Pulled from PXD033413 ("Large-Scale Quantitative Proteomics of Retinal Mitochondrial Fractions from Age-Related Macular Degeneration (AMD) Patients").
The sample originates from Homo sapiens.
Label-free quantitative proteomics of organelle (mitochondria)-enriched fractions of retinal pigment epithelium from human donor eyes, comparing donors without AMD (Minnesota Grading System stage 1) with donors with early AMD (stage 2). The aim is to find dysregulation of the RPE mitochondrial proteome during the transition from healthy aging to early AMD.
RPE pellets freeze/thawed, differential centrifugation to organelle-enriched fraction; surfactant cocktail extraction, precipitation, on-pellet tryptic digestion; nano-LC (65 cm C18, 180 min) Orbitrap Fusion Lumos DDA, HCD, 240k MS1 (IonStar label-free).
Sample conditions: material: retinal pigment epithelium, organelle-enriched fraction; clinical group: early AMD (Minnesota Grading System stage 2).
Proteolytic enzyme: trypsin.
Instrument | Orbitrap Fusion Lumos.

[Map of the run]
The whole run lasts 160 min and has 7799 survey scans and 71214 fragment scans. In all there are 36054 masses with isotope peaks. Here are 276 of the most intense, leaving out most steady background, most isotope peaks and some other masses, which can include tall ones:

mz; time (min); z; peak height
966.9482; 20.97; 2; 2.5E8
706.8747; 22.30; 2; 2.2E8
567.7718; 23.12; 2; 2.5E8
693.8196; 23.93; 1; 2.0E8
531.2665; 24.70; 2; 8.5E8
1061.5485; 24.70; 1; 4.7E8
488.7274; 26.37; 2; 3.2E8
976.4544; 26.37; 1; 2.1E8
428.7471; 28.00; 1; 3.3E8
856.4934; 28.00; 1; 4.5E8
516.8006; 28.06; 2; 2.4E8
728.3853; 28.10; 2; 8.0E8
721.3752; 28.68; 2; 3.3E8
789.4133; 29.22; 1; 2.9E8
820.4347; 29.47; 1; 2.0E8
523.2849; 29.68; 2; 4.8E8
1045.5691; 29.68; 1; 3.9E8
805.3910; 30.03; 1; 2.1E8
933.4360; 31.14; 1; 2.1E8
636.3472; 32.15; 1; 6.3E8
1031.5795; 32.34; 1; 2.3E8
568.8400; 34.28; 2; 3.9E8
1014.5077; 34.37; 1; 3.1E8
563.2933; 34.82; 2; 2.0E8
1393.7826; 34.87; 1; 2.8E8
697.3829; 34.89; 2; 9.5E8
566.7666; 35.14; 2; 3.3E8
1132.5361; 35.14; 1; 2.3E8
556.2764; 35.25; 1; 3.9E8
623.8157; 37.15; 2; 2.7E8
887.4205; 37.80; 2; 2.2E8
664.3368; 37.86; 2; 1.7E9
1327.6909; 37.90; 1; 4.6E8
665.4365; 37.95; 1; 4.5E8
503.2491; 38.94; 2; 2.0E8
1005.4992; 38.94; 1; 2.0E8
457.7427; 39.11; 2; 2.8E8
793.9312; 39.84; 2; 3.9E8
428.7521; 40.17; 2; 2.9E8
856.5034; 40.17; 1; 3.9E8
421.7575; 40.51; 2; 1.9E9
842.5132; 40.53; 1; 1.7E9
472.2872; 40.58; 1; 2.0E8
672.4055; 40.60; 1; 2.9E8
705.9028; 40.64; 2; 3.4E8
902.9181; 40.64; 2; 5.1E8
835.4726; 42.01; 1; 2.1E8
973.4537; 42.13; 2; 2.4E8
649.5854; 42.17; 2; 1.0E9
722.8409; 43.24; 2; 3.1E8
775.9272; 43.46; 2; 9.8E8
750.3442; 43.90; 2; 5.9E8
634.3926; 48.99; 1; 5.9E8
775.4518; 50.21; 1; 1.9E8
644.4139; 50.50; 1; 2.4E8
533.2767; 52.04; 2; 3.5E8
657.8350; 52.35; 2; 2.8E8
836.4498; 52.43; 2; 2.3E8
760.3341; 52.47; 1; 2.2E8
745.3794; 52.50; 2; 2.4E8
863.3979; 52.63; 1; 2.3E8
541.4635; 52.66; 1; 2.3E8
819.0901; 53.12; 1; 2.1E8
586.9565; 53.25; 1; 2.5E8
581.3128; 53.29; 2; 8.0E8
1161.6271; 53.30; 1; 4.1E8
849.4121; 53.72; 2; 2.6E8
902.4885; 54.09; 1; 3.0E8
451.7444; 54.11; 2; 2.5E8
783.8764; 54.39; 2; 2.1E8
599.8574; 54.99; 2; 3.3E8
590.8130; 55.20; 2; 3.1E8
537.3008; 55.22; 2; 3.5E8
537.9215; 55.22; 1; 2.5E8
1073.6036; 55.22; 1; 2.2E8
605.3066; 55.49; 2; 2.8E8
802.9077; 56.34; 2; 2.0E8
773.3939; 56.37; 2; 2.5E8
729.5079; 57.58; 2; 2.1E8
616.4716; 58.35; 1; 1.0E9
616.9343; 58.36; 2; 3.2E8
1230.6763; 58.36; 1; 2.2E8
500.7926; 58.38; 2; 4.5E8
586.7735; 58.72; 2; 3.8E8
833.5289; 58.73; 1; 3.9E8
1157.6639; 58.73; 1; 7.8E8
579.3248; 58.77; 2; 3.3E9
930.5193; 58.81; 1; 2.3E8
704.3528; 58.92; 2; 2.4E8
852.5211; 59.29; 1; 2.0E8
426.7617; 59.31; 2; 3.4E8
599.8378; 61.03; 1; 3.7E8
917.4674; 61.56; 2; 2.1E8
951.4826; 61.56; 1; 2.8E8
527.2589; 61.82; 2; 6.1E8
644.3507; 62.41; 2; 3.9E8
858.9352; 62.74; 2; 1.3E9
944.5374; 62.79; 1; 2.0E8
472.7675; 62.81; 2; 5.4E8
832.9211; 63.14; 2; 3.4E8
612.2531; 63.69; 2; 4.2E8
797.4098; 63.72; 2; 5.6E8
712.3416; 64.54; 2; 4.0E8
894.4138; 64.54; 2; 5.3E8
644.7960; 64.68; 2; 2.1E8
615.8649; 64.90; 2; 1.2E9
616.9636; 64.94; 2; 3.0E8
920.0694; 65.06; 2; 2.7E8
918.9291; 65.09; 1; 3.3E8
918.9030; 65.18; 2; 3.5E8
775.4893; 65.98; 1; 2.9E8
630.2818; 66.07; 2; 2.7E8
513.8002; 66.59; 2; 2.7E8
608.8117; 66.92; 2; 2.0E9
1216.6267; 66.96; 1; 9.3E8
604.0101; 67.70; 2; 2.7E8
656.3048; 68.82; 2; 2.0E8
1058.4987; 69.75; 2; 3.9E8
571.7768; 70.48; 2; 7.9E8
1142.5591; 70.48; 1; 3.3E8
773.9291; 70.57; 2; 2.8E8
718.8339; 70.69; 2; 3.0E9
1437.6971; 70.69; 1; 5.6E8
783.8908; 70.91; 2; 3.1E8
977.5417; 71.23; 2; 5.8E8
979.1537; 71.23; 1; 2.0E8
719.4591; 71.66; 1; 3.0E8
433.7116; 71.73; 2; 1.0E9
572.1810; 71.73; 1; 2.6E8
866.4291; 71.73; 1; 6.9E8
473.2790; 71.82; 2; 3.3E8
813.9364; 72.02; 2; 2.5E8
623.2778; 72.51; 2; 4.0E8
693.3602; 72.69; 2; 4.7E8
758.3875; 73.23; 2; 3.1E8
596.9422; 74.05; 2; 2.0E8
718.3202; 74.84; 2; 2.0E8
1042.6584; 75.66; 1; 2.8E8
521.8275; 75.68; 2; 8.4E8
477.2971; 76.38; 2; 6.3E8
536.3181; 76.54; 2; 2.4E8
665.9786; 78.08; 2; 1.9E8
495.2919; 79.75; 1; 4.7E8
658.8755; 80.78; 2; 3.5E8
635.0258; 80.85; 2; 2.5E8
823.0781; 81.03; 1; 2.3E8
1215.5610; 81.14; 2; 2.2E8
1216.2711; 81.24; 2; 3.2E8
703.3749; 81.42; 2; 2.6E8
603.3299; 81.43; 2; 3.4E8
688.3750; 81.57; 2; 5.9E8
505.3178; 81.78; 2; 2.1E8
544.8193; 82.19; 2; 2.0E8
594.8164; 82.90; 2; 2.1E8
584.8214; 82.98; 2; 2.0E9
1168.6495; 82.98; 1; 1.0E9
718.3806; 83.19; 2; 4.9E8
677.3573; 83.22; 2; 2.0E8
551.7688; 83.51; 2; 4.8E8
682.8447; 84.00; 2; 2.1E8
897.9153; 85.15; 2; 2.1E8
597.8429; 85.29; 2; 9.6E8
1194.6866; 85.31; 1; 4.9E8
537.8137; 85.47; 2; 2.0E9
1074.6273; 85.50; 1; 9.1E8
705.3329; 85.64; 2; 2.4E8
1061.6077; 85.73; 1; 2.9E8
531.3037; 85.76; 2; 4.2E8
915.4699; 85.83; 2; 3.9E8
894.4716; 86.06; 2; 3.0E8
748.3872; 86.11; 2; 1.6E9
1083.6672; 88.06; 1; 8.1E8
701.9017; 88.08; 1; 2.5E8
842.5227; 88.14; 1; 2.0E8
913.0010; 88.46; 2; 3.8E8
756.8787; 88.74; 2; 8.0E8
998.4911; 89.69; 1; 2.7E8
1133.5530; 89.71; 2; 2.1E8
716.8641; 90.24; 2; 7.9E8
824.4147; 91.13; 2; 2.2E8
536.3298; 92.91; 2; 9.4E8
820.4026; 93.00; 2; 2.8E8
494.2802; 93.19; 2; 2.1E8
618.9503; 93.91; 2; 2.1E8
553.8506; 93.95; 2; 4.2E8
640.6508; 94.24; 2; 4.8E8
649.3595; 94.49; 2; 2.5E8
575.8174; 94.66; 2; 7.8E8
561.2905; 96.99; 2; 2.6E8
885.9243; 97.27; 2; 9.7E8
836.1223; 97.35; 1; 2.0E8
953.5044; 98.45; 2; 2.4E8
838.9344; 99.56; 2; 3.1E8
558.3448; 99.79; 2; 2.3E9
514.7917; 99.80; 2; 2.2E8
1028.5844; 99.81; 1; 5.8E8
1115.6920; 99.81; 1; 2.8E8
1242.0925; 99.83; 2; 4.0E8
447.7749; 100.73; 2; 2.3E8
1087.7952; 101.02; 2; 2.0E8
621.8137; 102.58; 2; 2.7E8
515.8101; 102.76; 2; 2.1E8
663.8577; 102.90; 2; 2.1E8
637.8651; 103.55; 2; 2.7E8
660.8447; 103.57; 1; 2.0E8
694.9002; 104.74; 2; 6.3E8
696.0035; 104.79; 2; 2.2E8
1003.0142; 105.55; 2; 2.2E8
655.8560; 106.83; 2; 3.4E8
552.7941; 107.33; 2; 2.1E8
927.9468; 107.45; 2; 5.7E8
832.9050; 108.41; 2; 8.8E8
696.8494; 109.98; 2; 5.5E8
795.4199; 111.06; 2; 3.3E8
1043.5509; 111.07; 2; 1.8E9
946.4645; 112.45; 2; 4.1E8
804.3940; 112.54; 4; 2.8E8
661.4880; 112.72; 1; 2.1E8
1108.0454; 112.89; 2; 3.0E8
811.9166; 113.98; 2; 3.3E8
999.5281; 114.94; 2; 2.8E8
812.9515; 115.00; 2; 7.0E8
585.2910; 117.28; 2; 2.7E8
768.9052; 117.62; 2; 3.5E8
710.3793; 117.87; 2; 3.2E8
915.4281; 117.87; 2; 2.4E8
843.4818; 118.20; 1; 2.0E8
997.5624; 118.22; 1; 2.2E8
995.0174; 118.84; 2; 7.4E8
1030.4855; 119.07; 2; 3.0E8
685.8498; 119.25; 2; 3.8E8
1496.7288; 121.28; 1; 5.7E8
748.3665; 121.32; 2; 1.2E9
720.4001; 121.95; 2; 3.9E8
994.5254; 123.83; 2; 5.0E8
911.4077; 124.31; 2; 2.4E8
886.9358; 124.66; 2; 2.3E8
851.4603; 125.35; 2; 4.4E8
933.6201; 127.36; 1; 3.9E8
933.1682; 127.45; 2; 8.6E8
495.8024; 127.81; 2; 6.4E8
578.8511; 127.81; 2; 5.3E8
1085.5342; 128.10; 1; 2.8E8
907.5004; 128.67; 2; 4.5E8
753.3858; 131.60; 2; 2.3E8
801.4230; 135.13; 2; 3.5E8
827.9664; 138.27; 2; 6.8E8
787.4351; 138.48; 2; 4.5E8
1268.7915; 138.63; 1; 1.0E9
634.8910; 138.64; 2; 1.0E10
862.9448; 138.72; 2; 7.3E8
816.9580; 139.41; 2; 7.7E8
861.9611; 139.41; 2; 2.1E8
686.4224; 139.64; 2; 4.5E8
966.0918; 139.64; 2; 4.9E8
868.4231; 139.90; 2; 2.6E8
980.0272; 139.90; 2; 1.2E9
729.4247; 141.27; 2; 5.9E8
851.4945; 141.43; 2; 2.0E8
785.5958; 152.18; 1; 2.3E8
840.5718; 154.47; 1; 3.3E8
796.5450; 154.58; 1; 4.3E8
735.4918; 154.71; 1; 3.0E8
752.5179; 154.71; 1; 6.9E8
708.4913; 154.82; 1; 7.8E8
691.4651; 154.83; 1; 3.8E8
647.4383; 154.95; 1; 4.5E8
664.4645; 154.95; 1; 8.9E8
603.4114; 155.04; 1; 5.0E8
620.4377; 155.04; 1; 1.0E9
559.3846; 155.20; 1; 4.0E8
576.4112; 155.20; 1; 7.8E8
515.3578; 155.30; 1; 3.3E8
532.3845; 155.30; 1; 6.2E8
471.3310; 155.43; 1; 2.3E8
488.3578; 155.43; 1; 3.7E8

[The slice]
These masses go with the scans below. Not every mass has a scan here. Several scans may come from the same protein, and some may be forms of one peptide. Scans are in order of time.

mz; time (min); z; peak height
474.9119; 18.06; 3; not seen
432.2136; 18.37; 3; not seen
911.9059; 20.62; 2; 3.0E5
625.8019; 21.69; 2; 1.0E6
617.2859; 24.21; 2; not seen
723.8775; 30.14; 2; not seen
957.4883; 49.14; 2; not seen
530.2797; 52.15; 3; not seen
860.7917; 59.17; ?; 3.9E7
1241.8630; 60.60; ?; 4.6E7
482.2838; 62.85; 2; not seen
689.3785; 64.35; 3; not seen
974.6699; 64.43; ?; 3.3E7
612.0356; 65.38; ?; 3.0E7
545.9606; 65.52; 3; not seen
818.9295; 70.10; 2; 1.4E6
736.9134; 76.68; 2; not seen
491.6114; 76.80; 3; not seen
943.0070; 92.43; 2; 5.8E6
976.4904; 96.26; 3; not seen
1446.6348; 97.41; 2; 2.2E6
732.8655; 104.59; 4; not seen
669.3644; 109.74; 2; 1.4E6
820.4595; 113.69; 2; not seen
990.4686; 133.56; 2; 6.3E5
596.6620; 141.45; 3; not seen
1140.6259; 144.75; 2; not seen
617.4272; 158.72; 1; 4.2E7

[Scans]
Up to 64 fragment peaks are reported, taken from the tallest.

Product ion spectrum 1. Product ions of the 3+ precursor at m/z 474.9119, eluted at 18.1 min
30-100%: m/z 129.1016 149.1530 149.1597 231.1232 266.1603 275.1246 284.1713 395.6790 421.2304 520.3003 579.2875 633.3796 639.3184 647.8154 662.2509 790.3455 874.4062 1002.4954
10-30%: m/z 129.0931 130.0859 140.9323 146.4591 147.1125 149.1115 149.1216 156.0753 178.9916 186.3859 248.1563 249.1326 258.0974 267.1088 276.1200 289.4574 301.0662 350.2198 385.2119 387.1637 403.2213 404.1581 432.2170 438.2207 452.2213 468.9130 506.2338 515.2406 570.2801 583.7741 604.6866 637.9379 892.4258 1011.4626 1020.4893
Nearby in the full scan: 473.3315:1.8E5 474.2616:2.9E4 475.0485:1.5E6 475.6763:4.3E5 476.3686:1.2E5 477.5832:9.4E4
Peak labels: 129.1016 -> y1-H2O, 130.0859 -> y1-NH3, 147.1125 -> y1, 249.1326 -> b2-NH3, 266.1603 -> b2, 267.1088 -> internal-HE, 275.1246 -> internal-HH, 284.1713 -> y2, 350.2198 -> internal-IVH, 385.2119 -> b3-H2O, 387.1637 -> b6-NH3^2, 395.6790 -> b6^2, 403.2213 -> b3, 421.2304 -> y3, 432.2170 -> y10^3, 452.2213 -> b7^2, 468.9130 -> precursor-H2O^3, 515.2406 -> b4-NH3, 520.3003 -> y4, 570.2801 -> b9^2, 579.2875 -> y9^2, 633.3796 -> y5, 647.8154 -> y10^2, 790.3455 -> b6, 1002.4954 -> b8
Rank 1: KHHEEEIVHHK (very strong, 99%)

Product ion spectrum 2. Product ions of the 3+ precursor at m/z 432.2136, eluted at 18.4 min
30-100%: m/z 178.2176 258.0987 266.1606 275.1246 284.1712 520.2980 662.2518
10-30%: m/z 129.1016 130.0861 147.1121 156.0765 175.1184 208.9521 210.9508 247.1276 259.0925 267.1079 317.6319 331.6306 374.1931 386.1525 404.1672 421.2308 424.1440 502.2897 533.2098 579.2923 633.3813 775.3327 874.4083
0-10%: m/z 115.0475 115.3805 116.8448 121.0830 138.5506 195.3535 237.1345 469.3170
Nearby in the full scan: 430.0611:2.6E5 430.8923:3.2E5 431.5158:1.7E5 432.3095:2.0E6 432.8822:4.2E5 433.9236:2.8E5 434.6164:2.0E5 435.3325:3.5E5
Relative to scan 1, the neutral mass is about 128.09 Da lighter. Shared peaks include that scan's y1, y2, y3, y4, y5 and y9^2. Shifted by that mass, divided by the ion's charge: scan 1's b3 to 275.1246 (b2 here), b6 to 662.2518 (b5 here), b6^2 to 331.6306 (b5^2 here), b8 to 874.4083 (b7 here).
Peak labels: 129.1016 -> y1-H2O, 130.0861 -> y1-NH3, 147.1121 -> y1, 237.1345 -> internal-VH, 247.1276 -> a2, 259.0925 -> internal-EE, 266.1606 -> y2-H2O, 267.1079 -> b4^2, 275.1246 -> b2, 284.1712 -> y2, 331.6306 -> b5^2, 374.1931 -> internal-VHH, 386.1525 -> b3-H2O, 404.1672 -> b3, 421.2308 -> y3, 502.2897 -> y4-H2O, 520.2980 -> y4, 533.2098 -> b4, 579.2923 -> y9^2, 633.3813 -> y5, 662.2518 -> b5, 775.3327 -> b6, 874.4083 -> b7
Rank 1: HHEEEIVHHK (very strong, 99%)

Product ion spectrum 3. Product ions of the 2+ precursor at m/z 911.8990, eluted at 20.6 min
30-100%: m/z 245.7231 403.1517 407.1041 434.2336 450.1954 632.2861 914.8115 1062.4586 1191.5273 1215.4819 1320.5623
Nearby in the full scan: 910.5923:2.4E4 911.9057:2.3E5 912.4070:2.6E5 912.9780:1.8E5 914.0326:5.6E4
Peak labels: 434.2336 -> y4, 632.2861 -> b6, 1062.4586 -> y10, 1191.5273 -> y11, 1320.5623 -> y12
Rank 1: STGEKEEGETPEDTGTR (strong, 90%)

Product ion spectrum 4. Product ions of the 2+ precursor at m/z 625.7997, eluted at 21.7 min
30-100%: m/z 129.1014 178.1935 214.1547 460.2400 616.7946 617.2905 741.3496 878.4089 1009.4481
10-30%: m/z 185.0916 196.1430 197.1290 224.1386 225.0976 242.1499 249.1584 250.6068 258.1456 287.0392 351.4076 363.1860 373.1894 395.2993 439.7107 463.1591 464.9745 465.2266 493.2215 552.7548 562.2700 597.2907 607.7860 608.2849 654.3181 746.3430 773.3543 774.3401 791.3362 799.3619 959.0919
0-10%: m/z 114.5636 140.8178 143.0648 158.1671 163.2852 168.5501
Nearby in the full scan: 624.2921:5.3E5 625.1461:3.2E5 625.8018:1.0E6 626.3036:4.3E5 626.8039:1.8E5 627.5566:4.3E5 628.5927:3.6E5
Peak labels: 129.1014 -> y1-H2O, 185.0916 -> internal-PS, 214.1547 -> a2, 224.1386 -> b2-H2O, 225.0976 -> internal-HS, 242.1499 -> b2, 258.1456 -> y2-H2O, 363.1860 -> y3, 373.1894 -> b3, 439.7107 -> y8^2, 460.2400 -> y4, 493.2215 -> b4-NH3, 616.7946 -> precursor-H2O^2, 617.2905 -> precursor-NH3^2, 654.3181 -> y6, 741.3496 -> y7, 773.3543 -> b7-H2O, 774.3401 -> b7-NH3, 878.4089 -> y8, 1009.4481 -> y9
Rank 1: QLMHSGHPSEK (very strong, 99%)

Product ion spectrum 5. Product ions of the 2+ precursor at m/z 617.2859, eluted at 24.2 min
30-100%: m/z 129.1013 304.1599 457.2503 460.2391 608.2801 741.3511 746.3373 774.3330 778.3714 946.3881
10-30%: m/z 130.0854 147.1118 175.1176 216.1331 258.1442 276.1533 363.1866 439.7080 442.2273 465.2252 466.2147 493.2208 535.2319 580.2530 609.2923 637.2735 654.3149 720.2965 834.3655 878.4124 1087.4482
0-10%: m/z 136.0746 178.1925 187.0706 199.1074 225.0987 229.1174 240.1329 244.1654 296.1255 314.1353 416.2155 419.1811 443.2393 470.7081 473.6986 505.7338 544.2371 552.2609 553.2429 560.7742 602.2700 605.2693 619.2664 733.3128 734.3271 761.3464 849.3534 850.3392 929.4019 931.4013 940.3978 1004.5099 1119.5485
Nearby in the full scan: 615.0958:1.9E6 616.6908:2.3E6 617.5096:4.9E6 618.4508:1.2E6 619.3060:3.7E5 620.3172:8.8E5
Compared with scan 4, this peptide measures about 17.03 Da lighter. The peaks in common include scan 4's y3, y4, y6, y7, y8 and y8^2.
Peak labels: 129.1013 -> y1-H2O, 130.0854 -> y1-NH3, 147.1118 -> y1, 258.1442 -> y2-H2O, 276.1533 -> y2, 296.1255 -> internal-PSE-H2O, 314.1353 -> internal-PSE, 363.1866 -> y3, 439.7080 -> y8^2, 442.2273 -> y4-H2O, 460.2391 -> y4, 465.2252 -> a4, 470.7081 -> b9-H2O^2, 493.2208 -> b4, 535.2319 -> b10-H2O^2, 544.2371 -> b10^2, 552.2609 -> a5, 580.2530 -> b5, 608.2801 -> precursor-H2O^2, 619.2664 -> b6-H2O, 637.2735 -> b6, 654.3149 -> y6, 741.3511 -> y7, 746.3373 -> a7, 774.3330 -> b7, 878.4124 -> y8, 940.3978 -> b9-H2O
Rank 1: [-17.0265]-QLMHSGHPSEK (very strong, 99%)

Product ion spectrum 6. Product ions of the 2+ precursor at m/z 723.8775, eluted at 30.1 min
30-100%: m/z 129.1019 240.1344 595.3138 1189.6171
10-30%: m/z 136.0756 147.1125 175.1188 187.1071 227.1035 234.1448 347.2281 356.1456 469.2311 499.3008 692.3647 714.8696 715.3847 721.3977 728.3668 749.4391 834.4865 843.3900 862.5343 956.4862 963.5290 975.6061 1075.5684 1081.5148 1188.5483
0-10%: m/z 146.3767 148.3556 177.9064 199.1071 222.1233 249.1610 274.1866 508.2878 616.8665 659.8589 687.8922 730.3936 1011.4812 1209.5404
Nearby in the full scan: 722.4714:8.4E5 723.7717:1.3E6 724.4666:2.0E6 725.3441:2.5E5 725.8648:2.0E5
Peak labels: 129.1019 -> y1-H2O, 147.1125 -> y1, 199.1071 -> internal-PE-CO, 227.1035 -> internal-PE, 234.1448 -> y2, 240.1344 -> b2-H2O, 347.2281 -> y3, 356.1456 -> internal-PEE, 469.2311 -> internal-PEEI, 595.3138 -> y10^2, 714.8696 -> precursor-H2O^2, 721.3977 -> y6, 728.3668 -> internal-PEEIKM, 834.4865 -> y7, 963.5290 -> y8, 1189.6171 -> y10
Rank 1: EKPEEIKMDISK (very strong, 99%)

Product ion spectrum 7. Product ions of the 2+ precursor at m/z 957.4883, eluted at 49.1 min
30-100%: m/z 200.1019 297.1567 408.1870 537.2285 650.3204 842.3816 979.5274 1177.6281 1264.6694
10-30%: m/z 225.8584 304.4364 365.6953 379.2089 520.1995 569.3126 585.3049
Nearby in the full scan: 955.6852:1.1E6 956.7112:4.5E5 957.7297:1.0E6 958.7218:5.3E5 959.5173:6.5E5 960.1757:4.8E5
Peak labels: 200.1019 -> internal-AQ, 297.1567 -> internal-PAQ, 408.1870 -> b4, 520.1995 -> b5-NH3, 537.2285 -> b5, 650.3204 -> b6, 979.5274 -> y10, 1177.6281 -> y12, 1264.6694 -> y13
Rank 1: [-17.0265]-QPAQELSPTPGGTAHQALK (strong, 90%)

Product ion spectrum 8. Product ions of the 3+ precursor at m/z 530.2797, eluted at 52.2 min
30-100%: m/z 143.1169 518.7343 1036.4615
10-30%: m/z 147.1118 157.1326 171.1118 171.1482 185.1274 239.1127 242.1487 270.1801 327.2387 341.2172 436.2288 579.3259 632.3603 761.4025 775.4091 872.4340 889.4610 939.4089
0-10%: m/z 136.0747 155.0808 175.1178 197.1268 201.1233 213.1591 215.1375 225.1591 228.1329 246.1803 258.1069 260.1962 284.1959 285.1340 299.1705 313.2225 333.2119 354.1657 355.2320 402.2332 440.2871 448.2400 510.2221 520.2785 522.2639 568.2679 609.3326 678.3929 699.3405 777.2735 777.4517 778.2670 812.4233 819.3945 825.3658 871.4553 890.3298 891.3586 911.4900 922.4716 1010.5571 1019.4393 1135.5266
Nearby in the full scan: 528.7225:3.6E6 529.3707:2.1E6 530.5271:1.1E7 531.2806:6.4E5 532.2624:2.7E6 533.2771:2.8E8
Peak labels: 143.1169 -> internal-GI-CO, 147.1118 -> y1, 157.1326 -> a2, 171.1118 -> internal-GI, 185.1274 -> b2, 197.1268 -> internal-VP, 213.1591 -> internal-IV, 242.1487 -> b3, 260.1962 -> y2, 270.1801 -> internal-GIV, 327.2387 -> a4, 341.2172 -> internal-AGIV, 355.2320 -> b4, 510.2221 -> y9-NH3^2, 518.7343 -> y9^2, 568.2679 -> y10^2, 825.3658 -> y7, 939.4089 -> y8, 1019.4393 -> y9-NH3, 1036.4615 -> y9, 1135.5266 -> y10
Rank 1: LAGIVVPND[-18.0106]GNC[+57.0215]HLK (strong, 85%); else something else (very weak, 15%)

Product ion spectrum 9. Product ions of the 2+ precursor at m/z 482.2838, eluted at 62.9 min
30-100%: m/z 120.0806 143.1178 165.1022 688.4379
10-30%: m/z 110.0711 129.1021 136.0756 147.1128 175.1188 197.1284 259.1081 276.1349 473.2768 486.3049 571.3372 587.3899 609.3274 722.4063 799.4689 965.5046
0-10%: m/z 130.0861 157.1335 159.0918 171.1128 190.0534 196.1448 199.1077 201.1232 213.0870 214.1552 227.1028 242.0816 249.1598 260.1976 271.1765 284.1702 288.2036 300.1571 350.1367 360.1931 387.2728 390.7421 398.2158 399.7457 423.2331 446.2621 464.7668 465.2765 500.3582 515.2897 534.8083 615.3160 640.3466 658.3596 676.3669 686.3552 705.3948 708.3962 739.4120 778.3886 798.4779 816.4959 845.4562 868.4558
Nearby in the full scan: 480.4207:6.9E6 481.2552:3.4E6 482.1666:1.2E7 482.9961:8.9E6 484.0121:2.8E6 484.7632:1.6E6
Peak labels: 120.0806 -> imm(F), 175.1188 -> y1, 201.1232 -> internal-SL, 259.1081 -> b2-NH3, 271.1765 -> y2-NH3, 276.1349 -> b2, 288.2036 -> y2, 387.2728 -> y3, 399.7457 -> y7-H2O^2, 473.2768 -> precursor-H2O^2, 500.3582 -> y4, 587.3899 -> y5, 658.3596 -> b6-H2O, 676.3669 -> b6, 688.4379 -> y6, 798.4779 -> y7-H2O, 799.4689 -> y7-NH3, 816.4959 -> y7
Rank 1: FQTSLVLR (very strong, 99%)
Looks chimeric with: GISTKPVYIPEVELNHK/4 at m/z 481.77, with 147.1128 -> y1, 171.1128 -> b2, 284.1702 -> y2, 398.2158 -> y3, 640.3466 -> y5, 739.4120 -> y6, 868.4558 -> y7, 965.5046 -> y8

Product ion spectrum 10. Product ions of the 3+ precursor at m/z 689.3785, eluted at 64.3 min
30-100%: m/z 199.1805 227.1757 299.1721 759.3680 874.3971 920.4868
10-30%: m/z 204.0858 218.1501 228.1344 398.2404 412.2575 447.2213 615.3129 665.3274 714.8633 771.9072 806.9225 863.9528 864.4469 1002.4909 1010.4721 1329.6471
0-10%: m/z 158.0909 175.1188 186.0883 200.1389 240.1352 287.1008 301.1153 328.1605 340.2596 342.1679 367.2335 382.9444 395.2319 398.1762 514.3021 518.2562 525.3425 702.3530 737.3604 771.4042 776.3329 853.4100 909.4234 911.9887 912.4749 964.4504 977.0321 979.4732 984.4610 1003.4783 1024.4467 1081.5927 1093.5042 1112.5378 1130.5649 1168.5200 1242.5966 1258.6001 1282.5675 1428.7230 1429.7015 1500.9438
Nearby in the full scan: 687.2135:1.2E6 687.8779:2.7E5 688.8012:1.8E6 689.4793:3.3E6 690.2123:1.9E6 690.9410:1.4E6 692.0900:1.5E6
Peak labels: 186.0883 -> internal-NA, 199.1805 -> a2, 200.1389 -> y2-H2O, 218.1501 -> y2, 227.1757 -> b2, 228.1344 -> internal-LN, 299.1721 -> internal-LNA, 301.1153 -> internal-AGGD, 328.1605 -> internal-AQQ, 340.2596 -> b3, 398.2404 -> internal-NALV, 412.2575 -> internal-ILNA, 447.2213 -> y5, 518.2562 -> y6, 525.3425 -> b5, 615.3129 -> y7, 665.3274 -> y14^2, 702.3530 -> y8, 714.8633 -> y15^2, 759.3680 -> y9, 771.4042 -> y16^2, 806.9225 -> y17^2, 863.9528 -> y18^2, 864.4469 -> y18^2 M+1, 874.3971 -> y10, 920.4868 -> y19^2, 977.0321 -> y20^2, 1002.4909 -> y11, 1112.5378 -> y12-H2O, 1130.5649 -> y12, 1258.6001 -> y13, 1329.6471 -> y14, 1428.7230 -> y15
Rank 1: IILNALVAQQKN[+0.9840]GSPAGGDAK (very strong, 99%)

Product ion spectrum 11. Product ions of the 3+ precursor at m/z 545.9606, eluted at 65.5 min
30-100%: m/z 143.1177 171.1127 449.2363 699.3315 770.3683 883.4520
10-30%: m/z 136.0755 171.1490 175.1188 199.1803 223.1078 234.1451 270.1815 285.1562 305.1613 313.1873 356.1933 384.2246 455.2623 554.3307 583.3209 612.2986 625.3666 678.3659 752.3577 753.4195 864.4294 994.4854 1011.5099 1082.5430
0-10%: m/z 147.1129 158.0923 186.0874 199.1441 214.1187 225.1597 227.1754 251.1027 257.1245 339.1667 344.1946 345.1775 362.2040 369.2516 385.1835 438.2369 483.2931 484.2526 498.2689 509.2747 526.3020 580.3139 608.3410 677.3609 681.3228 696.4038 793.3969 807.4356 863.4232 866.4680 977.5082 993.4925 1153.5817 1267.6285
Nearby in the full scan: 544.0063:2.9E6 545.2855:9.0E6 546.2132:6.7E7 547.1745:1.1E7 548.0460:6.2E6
Peak labels: 136.0755 -> imm(Y), 143.1177 -> a2, 147.1129 -> y1, 158.0923 -> internal-NA-CO, 171.1127 -> b2, 171.1490 -> internal-VV-CO, 186.0874 -> internal-NA, 199.1441 -> internal-VV, 214.1187 -> internal-VN, 223.1078 -> internal-SY-CO, 234.1451 -> y2, 251.1027 -> internal-SY, 257.1245 -> internal-NAA, 270.1815 -> b3, 285.1562 -> internal-VNA, 313.1873 -> internal-VVN, 344.1946 -> y3-H2O, 345.1775 -> y3-NH3, 356.1933 -> internal-VNAA, 362.2040 -> y3, 369.2516 -> b4, 384.2246 -> internal-VVNA, 385.1835 -> internal-NAAQ, 449.2363 -> y4, 483.2931 -> b5, 554.3307 -> b6, 608.3410 -> b7-NH3, 612.2986 -> y5, 625.3666 -> b7, 681.3228 -> y6-H2O, 699.3315 -> y6, 752.3577 -> y7-H2O, 753.4195 -> b8, 770.3683 -> y7, 883.4520 -> y8, 993.4925 -> y9-H2O, 994.4854 -> y9-NH3, 1011.5099 -> y9, 1082.5430 -> y10, 1153.5817 -> y11, 1267.6285 -> y12
Rank 1: AVVVNAAQLASYSQSK (very strong, 99%)

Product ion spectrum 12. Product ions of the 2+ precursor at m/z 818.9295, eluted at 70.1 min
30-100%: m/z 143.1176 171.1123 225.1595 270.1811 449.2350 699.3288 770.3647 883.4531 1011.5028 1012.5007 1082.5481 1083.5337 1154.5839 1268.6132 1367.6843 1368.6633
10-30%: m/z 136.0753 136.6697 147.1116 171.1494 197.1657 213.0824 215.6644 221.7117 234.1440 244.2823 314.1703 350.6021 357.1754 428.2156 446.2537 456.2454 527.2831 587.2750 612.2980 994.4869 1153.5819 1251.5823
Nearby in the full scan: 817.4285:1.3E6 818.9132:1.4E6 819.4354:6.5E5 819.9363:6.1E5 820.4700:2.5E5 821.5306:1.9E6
Compared with scan 11, the neutral mass is about 0.98 Da heavier. Recurring here: scan 11's y4, y5, y6, y7, y8, y9, y10 and y11. Moved by the same mass: that scan's y12 to 1268.6132.
Peak labels: 136.0753 -> imm(Y), 143.1176 -> a2, 147.1116 -> y1, 171.1123 -> b2, 234.1440 -> y2, 270.1811 -> b3, 314.1703 -> internal-VVN[+0.9840], 357.1754 -> internal-VN[+0.9840]AA, 449.2350 -> y4, 612.2980 -> y5, 699.3288 -> y6, 770.3647 -> y7, 883.4531 -> y8, 994.4869 -> y9-NH3, 1011.5028 -> y9, 1082.5481 -> y10, 1153.5819 -> y11, 1251.5823 -> y12-NH3, 1268.6132 -> y12, 1367.6843 -> y13
Rank 1: AVVVN[+0.9840]AAQLASYSQSK (strong, 90%); else AVVVNAAQ[+0.9840]LASYSQSK (very weak, 10%)

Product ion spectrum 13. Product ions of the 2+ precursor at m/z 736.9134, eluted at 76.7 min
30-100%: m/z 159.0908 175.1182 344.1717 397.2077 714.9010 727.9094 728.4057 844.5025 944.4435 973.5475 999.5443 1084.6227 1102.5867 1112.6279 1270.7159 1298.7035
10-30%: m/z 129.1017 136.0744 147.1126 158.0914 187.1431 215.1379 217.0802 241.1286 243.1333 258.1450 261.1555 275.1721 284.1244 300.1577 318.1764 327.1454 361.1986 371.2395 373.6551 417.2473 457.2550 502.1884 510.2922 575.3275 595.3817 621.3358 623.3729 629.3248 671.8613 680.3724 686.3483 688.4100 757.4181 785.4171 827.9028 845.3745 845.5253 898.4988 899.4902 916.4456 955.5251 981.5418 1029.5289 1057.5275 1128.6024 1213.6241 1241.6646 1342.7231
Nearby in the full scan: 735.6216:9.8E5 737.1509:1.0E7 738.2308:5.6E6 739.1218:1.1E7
Peak labels: 158.0914 -> y1-NH3, 159.0908 -> imm(W), 175.1182 -> y1, 187.1431 -> a2, 215.1379 -> b2, 344.1717 -> y2-NH3, 361.1986 -> y2, 371.2395 -> b3, 457.2550 -> y3-NH3, 575.3275 -> y4, 621.3358 -> y10-NH3^2, 629.3248 -> b5, 671.8613 -> y11-NH3^2, 680.3724 -> y11^2, 686.3483 -> b6, 688.4100 -> y5, 727.9094 -> precursor-H2O^2, 728.4057 -> precursor-NH3^2, 757.4181 -> a7, 785.4171 -> b7, 844.5025 -> y7, 898.4988 -> b8, 955.5251 -> y8-H2O, 973.5475 -> y8, 981.5418 -> b9-H2O, 999.5443 -> b9, 1102.5867 -> y9, 1112.6279 -> b10, 1241.6646 -> y10-NH3, 1270.7159 -> a11, 1298.7035 -> b11, 1342.7231 -> y11-NH3
Rank 1: ITREEGVLTLWR (very strong, 99%)

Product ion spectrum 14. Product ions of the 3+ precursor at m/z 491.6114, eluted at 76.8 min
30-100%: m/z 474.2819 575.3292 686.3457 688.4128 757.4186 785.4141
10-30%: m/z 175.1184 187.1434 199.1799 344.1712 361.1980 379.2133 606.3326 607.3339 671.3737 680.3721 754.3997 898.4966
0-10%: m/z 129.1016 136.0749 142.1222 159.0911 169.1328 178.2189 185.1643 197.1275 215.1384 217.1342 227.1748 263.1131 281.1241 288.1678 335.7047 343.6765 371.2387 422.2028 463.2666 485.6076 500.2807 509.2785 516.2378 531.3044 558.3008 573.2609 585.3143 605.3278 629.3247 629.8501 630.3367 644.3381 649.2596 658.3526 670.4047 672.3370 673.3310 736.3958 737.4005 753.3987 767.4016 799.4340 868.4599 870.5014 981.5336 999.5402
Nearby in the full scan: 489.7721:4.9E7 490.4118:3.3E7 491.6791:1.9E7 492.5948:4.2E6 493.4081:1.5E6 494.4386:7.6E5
The same neutral mass as scan 13, in a different charge state and at about the same time. Shared peaks include that scan's b7, b8, b9, y1, y2, y4, y5 and y11^2.
Peak labels: 159.0911 -> imm(W), 175.1184 -> y1, 187.1434 -> a2, 197.1275 -> b2-H2O, 215.1384 -> b2, 288.1678 -> y4^2, 335.7047 -> y5-H2O^2, 343.6765 -> b6^2, 344.1712 -> y2-NH3, 361.1980 -> y2, 371.2387 -> b3, 474.2819 -> y3, 485.6076 -> precursor-H2O^3, 500.2807 -> b4, 516.2378 -> internal-TREE, 558.3008 -> y4-NH3, 575.3292 -> y4, 629.3247 -> b5, 629.8501 -> y10^2, 658.3526 -> a6, 670.4047 -> y5-H2O, 680.3721 -> y11^2, 686.3457 -> b6, 688.4128 -> y5, 757.4186 -> a7, 767.4016 -> b7-H2O, 785.4141 -> b7, 870.5014 -> a8, 898.4966 -> b8, 981.5336 -> b9-H2O, 999.5402 -> b9
Rank 1: ITREEGVLTLWR (very strong, 99%)

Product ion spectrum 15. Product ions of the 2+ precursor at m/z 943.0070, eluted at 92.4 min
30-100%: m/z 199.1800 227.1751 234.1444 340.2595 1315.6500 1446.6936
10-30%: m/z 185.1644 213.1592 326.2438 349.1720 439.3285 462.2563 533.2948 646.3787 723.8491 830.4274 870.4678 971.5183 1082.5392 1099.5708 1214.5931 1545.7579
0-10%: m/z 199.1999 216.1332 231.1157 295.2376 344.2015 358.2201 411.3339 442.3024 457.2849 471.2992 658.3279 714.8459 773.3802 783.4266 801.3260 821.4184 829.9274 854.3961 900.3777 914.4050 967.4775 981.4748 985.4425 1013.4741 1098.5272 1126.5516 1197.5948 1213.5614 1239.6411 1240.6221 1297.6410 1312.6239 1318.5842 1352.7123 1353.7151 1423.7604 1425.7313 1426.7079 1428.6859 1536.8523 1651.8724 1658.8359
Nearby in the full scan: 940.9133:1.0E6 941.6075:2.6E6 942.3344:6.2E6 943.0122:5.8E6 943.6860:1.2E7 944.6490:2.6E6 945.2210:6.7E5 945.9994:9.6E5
Peak labels: 185.1644 -> internal-LV-CO, 199.1800 -> a2, 213.1592 -> internal-LV, 216.1332 -> y2-H2O, 227.1751 -> b2, 231.1157 -> internal-VM, 234.1444 -> y2, 326.2438 -> internal-LLV, 340.2595 -> b3, 344.2015 -> internal-LVM, 349.1720 -> y3, 411.3339 -> a4, 439.3285 -> b4, 457.2849 -> internal-LLVM, 462.2563 -> y4, 533.2948 -> y5, 646.3787 -> y6, 658.3279 -> y12^2, 714.8459 -> y13-H2O^2, 723.8491 -> y13^2, 773.3802 -> y14^2, 783.4266 -> y7, 821.4184 -> y15-NH3^2, 829.9274 -> y15^2, 830.4274 -> y15^2 M+1, 870.4678 -> y8, 971.5183 -> y9, 1082.5392 -> y10-NH3, 1099.5708 -> y10, 1214.5931 -> y11, 1239.6411 -> b11, 1297.6410 -> y12-H2O, 1315.6500 -> y12, 1352.7123 -> b12, 1353.7151 -> b12 M+1, 1423.7604 -> b13, 1428.6859 -> y13-H2O, 1446.6936 -> y13, 1536.8523 -> b14, 1545.7579 -> y14, 1651.8724 -> b15, 1658.8359 -> y15
Rank 1: LLLVMTDQTSHLALDSK (very strong, 99%)

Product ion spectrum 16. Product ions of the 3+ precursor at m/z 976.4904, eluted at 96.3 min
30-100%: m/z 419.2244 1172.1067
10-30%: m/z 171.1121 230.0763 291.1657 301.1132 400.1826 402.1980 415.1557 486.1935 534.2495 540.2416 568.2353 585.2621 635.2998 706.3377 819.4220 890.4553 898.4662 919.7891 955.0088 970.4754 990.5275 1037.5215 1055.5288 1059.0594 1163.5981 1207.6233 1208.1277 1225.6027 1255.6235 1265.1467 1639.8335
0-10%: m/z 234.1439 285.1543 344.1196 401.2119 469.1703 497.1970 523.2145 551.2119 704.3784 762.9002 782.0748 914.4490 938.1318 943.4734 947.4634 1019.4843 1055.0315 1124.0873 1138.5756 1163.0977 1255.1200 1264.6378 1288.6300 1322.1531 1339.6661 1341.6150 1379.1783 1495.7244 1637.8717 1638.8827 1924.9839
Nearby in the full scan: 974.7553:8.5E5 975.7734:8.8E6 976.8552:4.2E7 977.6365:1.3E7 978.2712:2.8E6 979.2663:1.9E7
Peak labels: 171.1121 -> b2, 230.0763 -> internal-ND, 234.1439 -> y2, 285.1543 -> b3, 291.1657 -> y3, 301.1132 -> internal-AND, 344.1196 -> internal-NDN, 400.1826 -> b4, 401.2119 -> y4-H2O, 402.1980 -> y4-NH3, 415.1557 -> internal-ANDN, 419.2244 -> y4, 497.1970 -> b5-NH3, 534.2495 -> y5, 568.2353 -> b6-NH3, 585.2621 -> b6, 635.2998 -> y6, 704.3784 -> internal-PEHALR, 706.3377 -> y7, 819.4220 -> y8, 890.4553 -> y9, 898.4662 -> y17^2, 919.7891 -> y26^3, 943.4734 -> y27^3, 955.0088 -> y18^2, 970.4754 -> precursor-H2O^3, 990.5275 -> y19^2, 1037.5215 -> y10, 1055.0315 -> b20^2, 1055.5288 -> b20^2 M+1, 1059.0594 -> y20^2, 1138.5756 -> y11, 1163.0977 -> y22-H2O^2, 1163.5981 -> y22-NH3^2, 1172.1067 -> y22^2, 1207.6233 -> y23^2, 1208.1277 -> y23^2 M+1, 1225.6027 -> y12, 1255.1200 -> b24^2, 1255.6235 -> b24^2 M+1, 1264.6378 -> y24^2, 1265.1467 -> y24^2 M+1, 1288.6300 -> b12, 1322.1531 -> y25^2, 1379.1783 -> y26^2, 1639.8335 -> y16
Rank 1: VANDNAPEHALRPGFLSTFALATDQGSK (very strong, 99%)

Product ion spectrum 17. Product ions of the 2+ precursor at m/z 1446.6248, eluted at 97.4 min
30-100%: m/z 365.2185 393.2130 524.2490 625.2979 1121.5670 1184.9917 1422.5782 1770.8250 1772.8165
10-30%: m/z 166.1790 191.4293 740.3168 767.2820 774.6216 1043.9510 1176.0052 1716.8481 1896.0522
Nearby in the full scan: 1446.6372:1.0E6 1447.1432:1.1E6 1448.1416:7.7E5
Peak labels: 365.2185 -> a4, 393.2130 -> b4, 524.2490 -> b5, 625.2979 -> y5, 740.3168 -> y6, 1043.9510 -> y18^2, 1176.0052 -> y21-H2O^2, 1184.9917 -> y21^2, 1422.5782 -> y12
Rank 1: [-17.0265]-QPAIMPGQSYGLEDGSC[+57.0215]SYKDFSESR (weak, 60%); else something else (weak, 40%)

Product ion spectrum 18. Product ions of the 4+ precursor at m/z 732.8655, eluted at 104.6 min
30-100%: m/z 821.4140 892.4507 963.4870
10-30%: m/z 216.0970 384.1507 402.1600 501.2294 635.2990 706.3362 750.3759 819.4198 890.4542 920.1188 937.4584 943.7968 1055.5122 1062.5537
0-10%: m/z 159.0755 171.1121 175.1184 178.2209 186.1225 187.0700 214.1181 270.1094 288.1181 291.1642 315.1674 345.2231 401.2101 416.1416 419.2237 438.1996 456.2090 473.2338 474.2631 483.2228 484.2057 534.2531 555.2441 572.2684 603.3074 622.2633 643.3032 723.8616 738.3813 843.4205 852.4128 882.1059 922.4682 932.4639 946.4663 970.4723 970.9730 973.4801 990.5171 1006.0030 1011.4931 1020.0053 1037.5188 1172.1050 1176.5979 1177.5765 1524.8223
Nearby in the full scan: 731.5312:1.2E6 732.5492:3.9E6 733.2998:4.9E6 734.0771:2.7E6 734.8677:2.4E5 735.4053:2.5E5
Compared with scan 16, this peptide measures about 0.98 Da heavier. The peaks in common include that scan's y5, y6, y7, y8, y9, y10, y19^2 and y22^2. Moved by the same mass, divided by the ion's charge: scan 16's b20^2 to 1055.5122, y26^3 to 920.1188, y27^3 to 943.7968.
Peak labels: 171.1121 -> b2, 270.1094 -> internal-ATD-H2O, 288.1181 -> internal-ATD, 291.1642 -> y3, 401.2101 -> y4-H2O, 402.1600 -> internal-TDQG, 416.1416 -> internal-ANDN[+0.9840], 419.2237 -> y4, 534.2531 -> y5, 635.2990 -> y6, 706.3362 -> y7, 819.4198 -> y8, 843.4205 -> b16-H2O^2, 882.1059 -> y25^3, 890.4542 -> y9, 920.1188 -> y26^3, 937.4584 -> b18-H2O^2, 943.7968 -> y27^3, 946.4663 -> b18^2, 990.5171 -> y19^2, 1011.4931 -> b19-NH3^2, 1020.0053 -> b19^2, 1037.5188 -> y10, 1055.5122 -> b20^2, 1172.1050 -> y22^2
Rank 1: VANDN[+0.9840]APEHALRPGFLSTFALATDQGSK (weak, 55%); else VAN[+0.9840]DNAPEHALRPGFLSTFALATDQGSK (weak, 40%)

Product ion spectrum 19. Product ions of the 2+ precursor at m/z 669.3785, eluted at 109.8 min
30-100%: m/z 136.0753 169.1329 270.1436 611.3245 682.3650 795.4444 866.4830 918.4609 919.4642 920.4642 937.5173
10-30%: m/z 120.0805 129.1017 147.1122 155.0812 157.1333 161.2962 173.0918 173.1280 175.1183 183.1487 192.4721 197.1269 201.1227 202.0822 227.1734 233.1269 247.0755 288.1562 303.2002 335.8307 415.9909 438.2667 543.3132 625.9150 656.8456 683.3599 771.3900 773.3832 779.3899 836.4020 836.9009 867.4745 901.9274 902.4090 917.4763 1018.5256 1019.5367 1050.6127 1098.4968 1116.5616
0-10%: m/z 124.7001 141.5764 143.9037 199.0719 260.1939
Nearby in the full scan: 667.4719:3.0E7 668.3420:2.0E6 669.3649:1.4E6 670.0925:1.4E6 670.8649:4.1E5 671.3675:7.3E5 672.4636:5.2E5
Peak labels: 175.1183 -> y1, 270.1436 -> b3-H2O, 288.1562 -> b3, 543.3132 -> b6, 611.3245 -> y5, 682.3650 -> y6, 795.4444 -> y7, 866.4830 -> y8, 937.5173 -> y9, 1050.6127 -> y10
Rank 1: SSLLAAIAGELHR (very strong, 99%)

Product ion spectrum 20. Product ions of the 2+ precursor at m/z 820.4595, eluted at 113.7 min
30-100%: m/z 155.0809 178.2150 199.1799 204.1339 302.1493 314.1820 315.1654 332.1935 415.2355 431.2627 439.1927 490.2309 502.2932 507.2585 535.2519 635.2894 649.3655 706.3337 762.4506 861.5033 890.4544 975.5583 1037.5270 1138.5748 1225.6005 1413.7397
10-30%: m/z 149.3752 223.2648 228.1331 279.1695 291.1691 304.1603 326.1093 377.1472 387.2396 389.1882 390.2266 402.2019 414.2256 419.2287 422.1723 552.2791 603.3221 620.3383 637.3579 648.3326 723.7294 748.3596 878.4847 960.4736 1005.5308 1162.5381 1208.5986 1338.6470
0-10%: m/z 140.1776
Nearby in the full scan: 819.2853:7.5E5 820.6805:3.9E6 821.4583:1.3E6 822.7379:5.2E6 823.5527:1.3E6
Peak labels: 199.1799 -> a2, 204.1339 -> y2, 228.1331 -> internal-NI, 314.1820 -> y3-H2O, 315.1654 -> y3-NH3, 326.1093 -> internal-D[-18.0106]NN, 332.1935 -> y3, 431.2627 -> y4, 439.1927 -> internal-ID[-18.0106]NN, 502.2932 -> y5, 535.2519 -> b5-NH3, 552.2791 -> b5, 648.3326 -> b6-NH3, 649.3655 -> y6, 762.4506 -> y7, 861.5033 -> y8, 878.4847 -> b8, 975.5583 -> y9, 1413.7397 -> y13
Rank 1: LID[-18.0106]NNINVIFAVQGK (strong, 85%); else something else (very weak, 15%)

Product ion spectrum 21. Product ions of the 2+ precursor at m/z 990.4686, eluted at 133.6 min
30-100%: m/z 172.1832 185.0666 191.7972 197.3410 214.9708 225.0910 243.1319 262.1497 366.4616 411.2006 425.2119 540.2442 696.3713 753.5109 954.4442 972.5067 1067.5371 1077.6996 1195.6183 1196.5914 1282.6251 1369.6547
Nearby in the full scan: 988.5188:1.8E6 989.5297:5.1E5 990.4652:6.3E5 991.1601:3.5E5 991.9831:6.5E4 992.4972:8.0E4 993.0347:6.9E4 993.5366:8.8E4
Peak labels: 243.1319 -> internal-LE, 262.1497 -> y2, 411.2006 -> b3, 425.2119 -> y3, 540.2442 -> b4, 696.3713 -> y6, 954.4442 -> y8, 1067.5371 -> y9, 1282.6251 -> y11, 1369.6547 -> y12
Rank 1: [-17.0265]-QWLEASSQLEEASIYSR (very strong, 99%)

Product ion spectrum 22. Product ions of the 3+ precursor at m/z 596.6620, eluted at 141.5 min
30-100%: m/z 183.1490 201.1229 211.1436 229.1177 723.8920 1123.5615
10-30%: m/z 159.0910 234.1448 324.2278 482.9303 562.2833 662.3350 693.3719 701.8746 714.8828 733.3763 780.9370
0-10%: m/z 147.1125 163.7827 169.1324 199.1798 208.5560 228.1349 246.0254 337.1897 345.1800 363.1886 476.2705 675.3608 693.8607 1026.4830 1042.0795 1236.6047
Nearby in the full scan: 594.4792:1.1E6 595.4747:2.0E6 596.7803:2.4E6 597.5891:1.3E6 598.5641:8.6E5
Peak labels: no ion series assigned
Rank 1: no confident match

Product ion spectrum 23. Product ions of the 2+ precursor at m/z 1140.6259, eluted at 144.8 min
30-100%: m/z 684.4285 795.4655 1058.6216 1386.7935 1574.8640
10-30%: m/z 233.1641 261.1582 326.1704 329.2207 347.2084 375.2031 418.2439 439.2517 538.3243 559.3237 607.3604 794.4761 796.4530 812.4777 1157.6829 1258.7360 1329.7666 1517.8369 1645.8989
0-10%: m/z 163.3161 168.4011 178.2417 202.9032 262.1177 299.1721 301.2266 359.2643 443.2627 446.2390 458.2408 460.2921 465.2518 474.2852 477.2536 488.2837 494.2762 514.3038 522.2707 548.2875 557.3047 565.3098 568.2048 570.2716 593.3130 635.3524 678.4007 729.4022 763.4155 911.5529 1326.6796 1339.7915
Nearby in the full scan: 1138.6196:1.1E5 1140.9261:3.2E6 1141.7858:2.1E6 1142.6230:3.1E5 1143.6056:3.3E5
Peak labels: 233.1641 -> a2, 261.1582 -> b2, 262.1177 -> internal-FGG, 299.1721 -> internal-GGLA, 326.1704 -> internal-PLD, 359.2643 -> y3, 375.2031 -> internal-FVQ, 439.2517 -> internal-PLDL, 465.2518 -> b4, 474.2852 -> y4, 494.2762 -> a5, 522.2707 -> b5, 538.3243 -> internal-PLDLV, 607.3604 -> a6, 635.3524 -> b6, 684.4285 -> y6, 763.4155 -> b8, 794.4761 -> y7-H2O, 795.4655 -> y7-NH3, 812.4777 -> y7, 911.5529 -> y8, 1058.6216 -> y9, 1157.6829 -> y10, 1258.7360 -> y11, 1329.7666 -> y12, 1386.7935 -> y13, 1517.8369 -> y14, 1574.8640 -> y15, 1645.8989 -> y16
Rank 1: FLFGGLAGMGATVFVQPLDLVK (very strong, 99%)

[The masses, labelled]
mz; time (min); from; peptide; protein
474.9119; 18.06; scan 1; KHHEEEIVHHK; ATP5IF1
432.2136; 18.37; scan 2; HHEEEIVHHK; ATP5IF1
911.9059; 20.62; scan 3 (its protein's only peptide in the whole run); STGEKEEGETPEDTGTR; ADRA2B (rests on one peptide)
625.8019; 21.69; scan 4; QLMHSGHPSEK; SPTBN1
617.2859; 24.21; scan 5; [-17.0265]-QLMHSGHPSEK; SPTBN1
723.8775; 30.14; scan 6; EKPEEIKMDISK; ITGB8
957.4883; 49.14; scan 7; [-17.0265]-QPAQELSPTPGGTAHQALK; CEP131
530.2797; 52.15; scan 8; LAGIVVPND[-18.0106]GNC[+57.0215]HLK; ITGB8
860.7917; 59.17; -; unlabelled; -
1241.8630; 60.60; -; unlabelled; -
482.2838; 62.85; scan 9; FQTSLVLR; PKP4
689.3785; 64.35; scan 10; IILNALVAQQKN[+0.9840]GSPAGGDAK; LPGAT1
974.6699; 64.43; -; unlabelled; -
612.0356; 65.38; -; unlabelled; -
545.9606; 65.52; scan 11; AVVVNAAQLASYSQSK; SLC25A11
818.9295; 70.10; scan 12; AVVVN[+0.9840]AAQLASYSQSK (site uncertain); SLC25A11
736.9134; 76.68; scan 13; ITREEGVLTLWR; SLC25A11
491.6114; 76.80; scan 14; ITREEGVLTLWR; SLC25A11
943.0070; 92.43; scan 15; LLLVMTDQTSHLALDSK; ITGB8
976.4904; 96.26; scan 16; VANDNAPEHALRPGFLSTFALATDQGSK; LAMTOR3
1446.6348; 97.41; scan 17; [-17.0265]-QPAIMPGQSYGLEDGSC[+57.0215]SYKDFSESR (uncertain); HNRNPL, if the peptide is right
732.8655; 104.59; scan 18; VANDN[+0.9840]APEHALRPGFLSTFALATDQGSK (site uncertain); LAMTOR3
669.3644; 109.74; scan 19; SSLLAAIAGELHR; ABCC10
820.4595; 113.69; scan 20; LID[-18.0106]NNINVIFAVQGK; ITGB8
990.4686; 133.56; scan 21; [-17.0265]-QWLEASSQLEEASIYSR; ABHD16A
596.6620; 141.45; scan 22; unlabelled; -
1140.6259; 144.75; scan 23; FLFGGLAGMGATVFVQPLDLVK; SLC25A11
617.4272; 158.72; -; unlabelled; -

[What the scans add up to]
- Scans 1 and 2: 2 peptides of ATPase inhibitor, mitochondrial (ATP5IF1, Q9UII2). These scans cover residues 72-82 of its 106 residues.
- Scans 6, 8, 15 and 20: 4 peptides of Integrin beta-8 (ITGB8, P26012). These scans cover residues 279-310, 332-346 and 747-758 of its 769 residues.
- Scans 11, 12, 13, 14 and 23: 3 peptides of Mitochondrial 2-oxoglutarate/malate carrier protein (SLC25A11, Q02978). These scans cover residues 25-46, 171-182 and 191-206 of its 314 residues.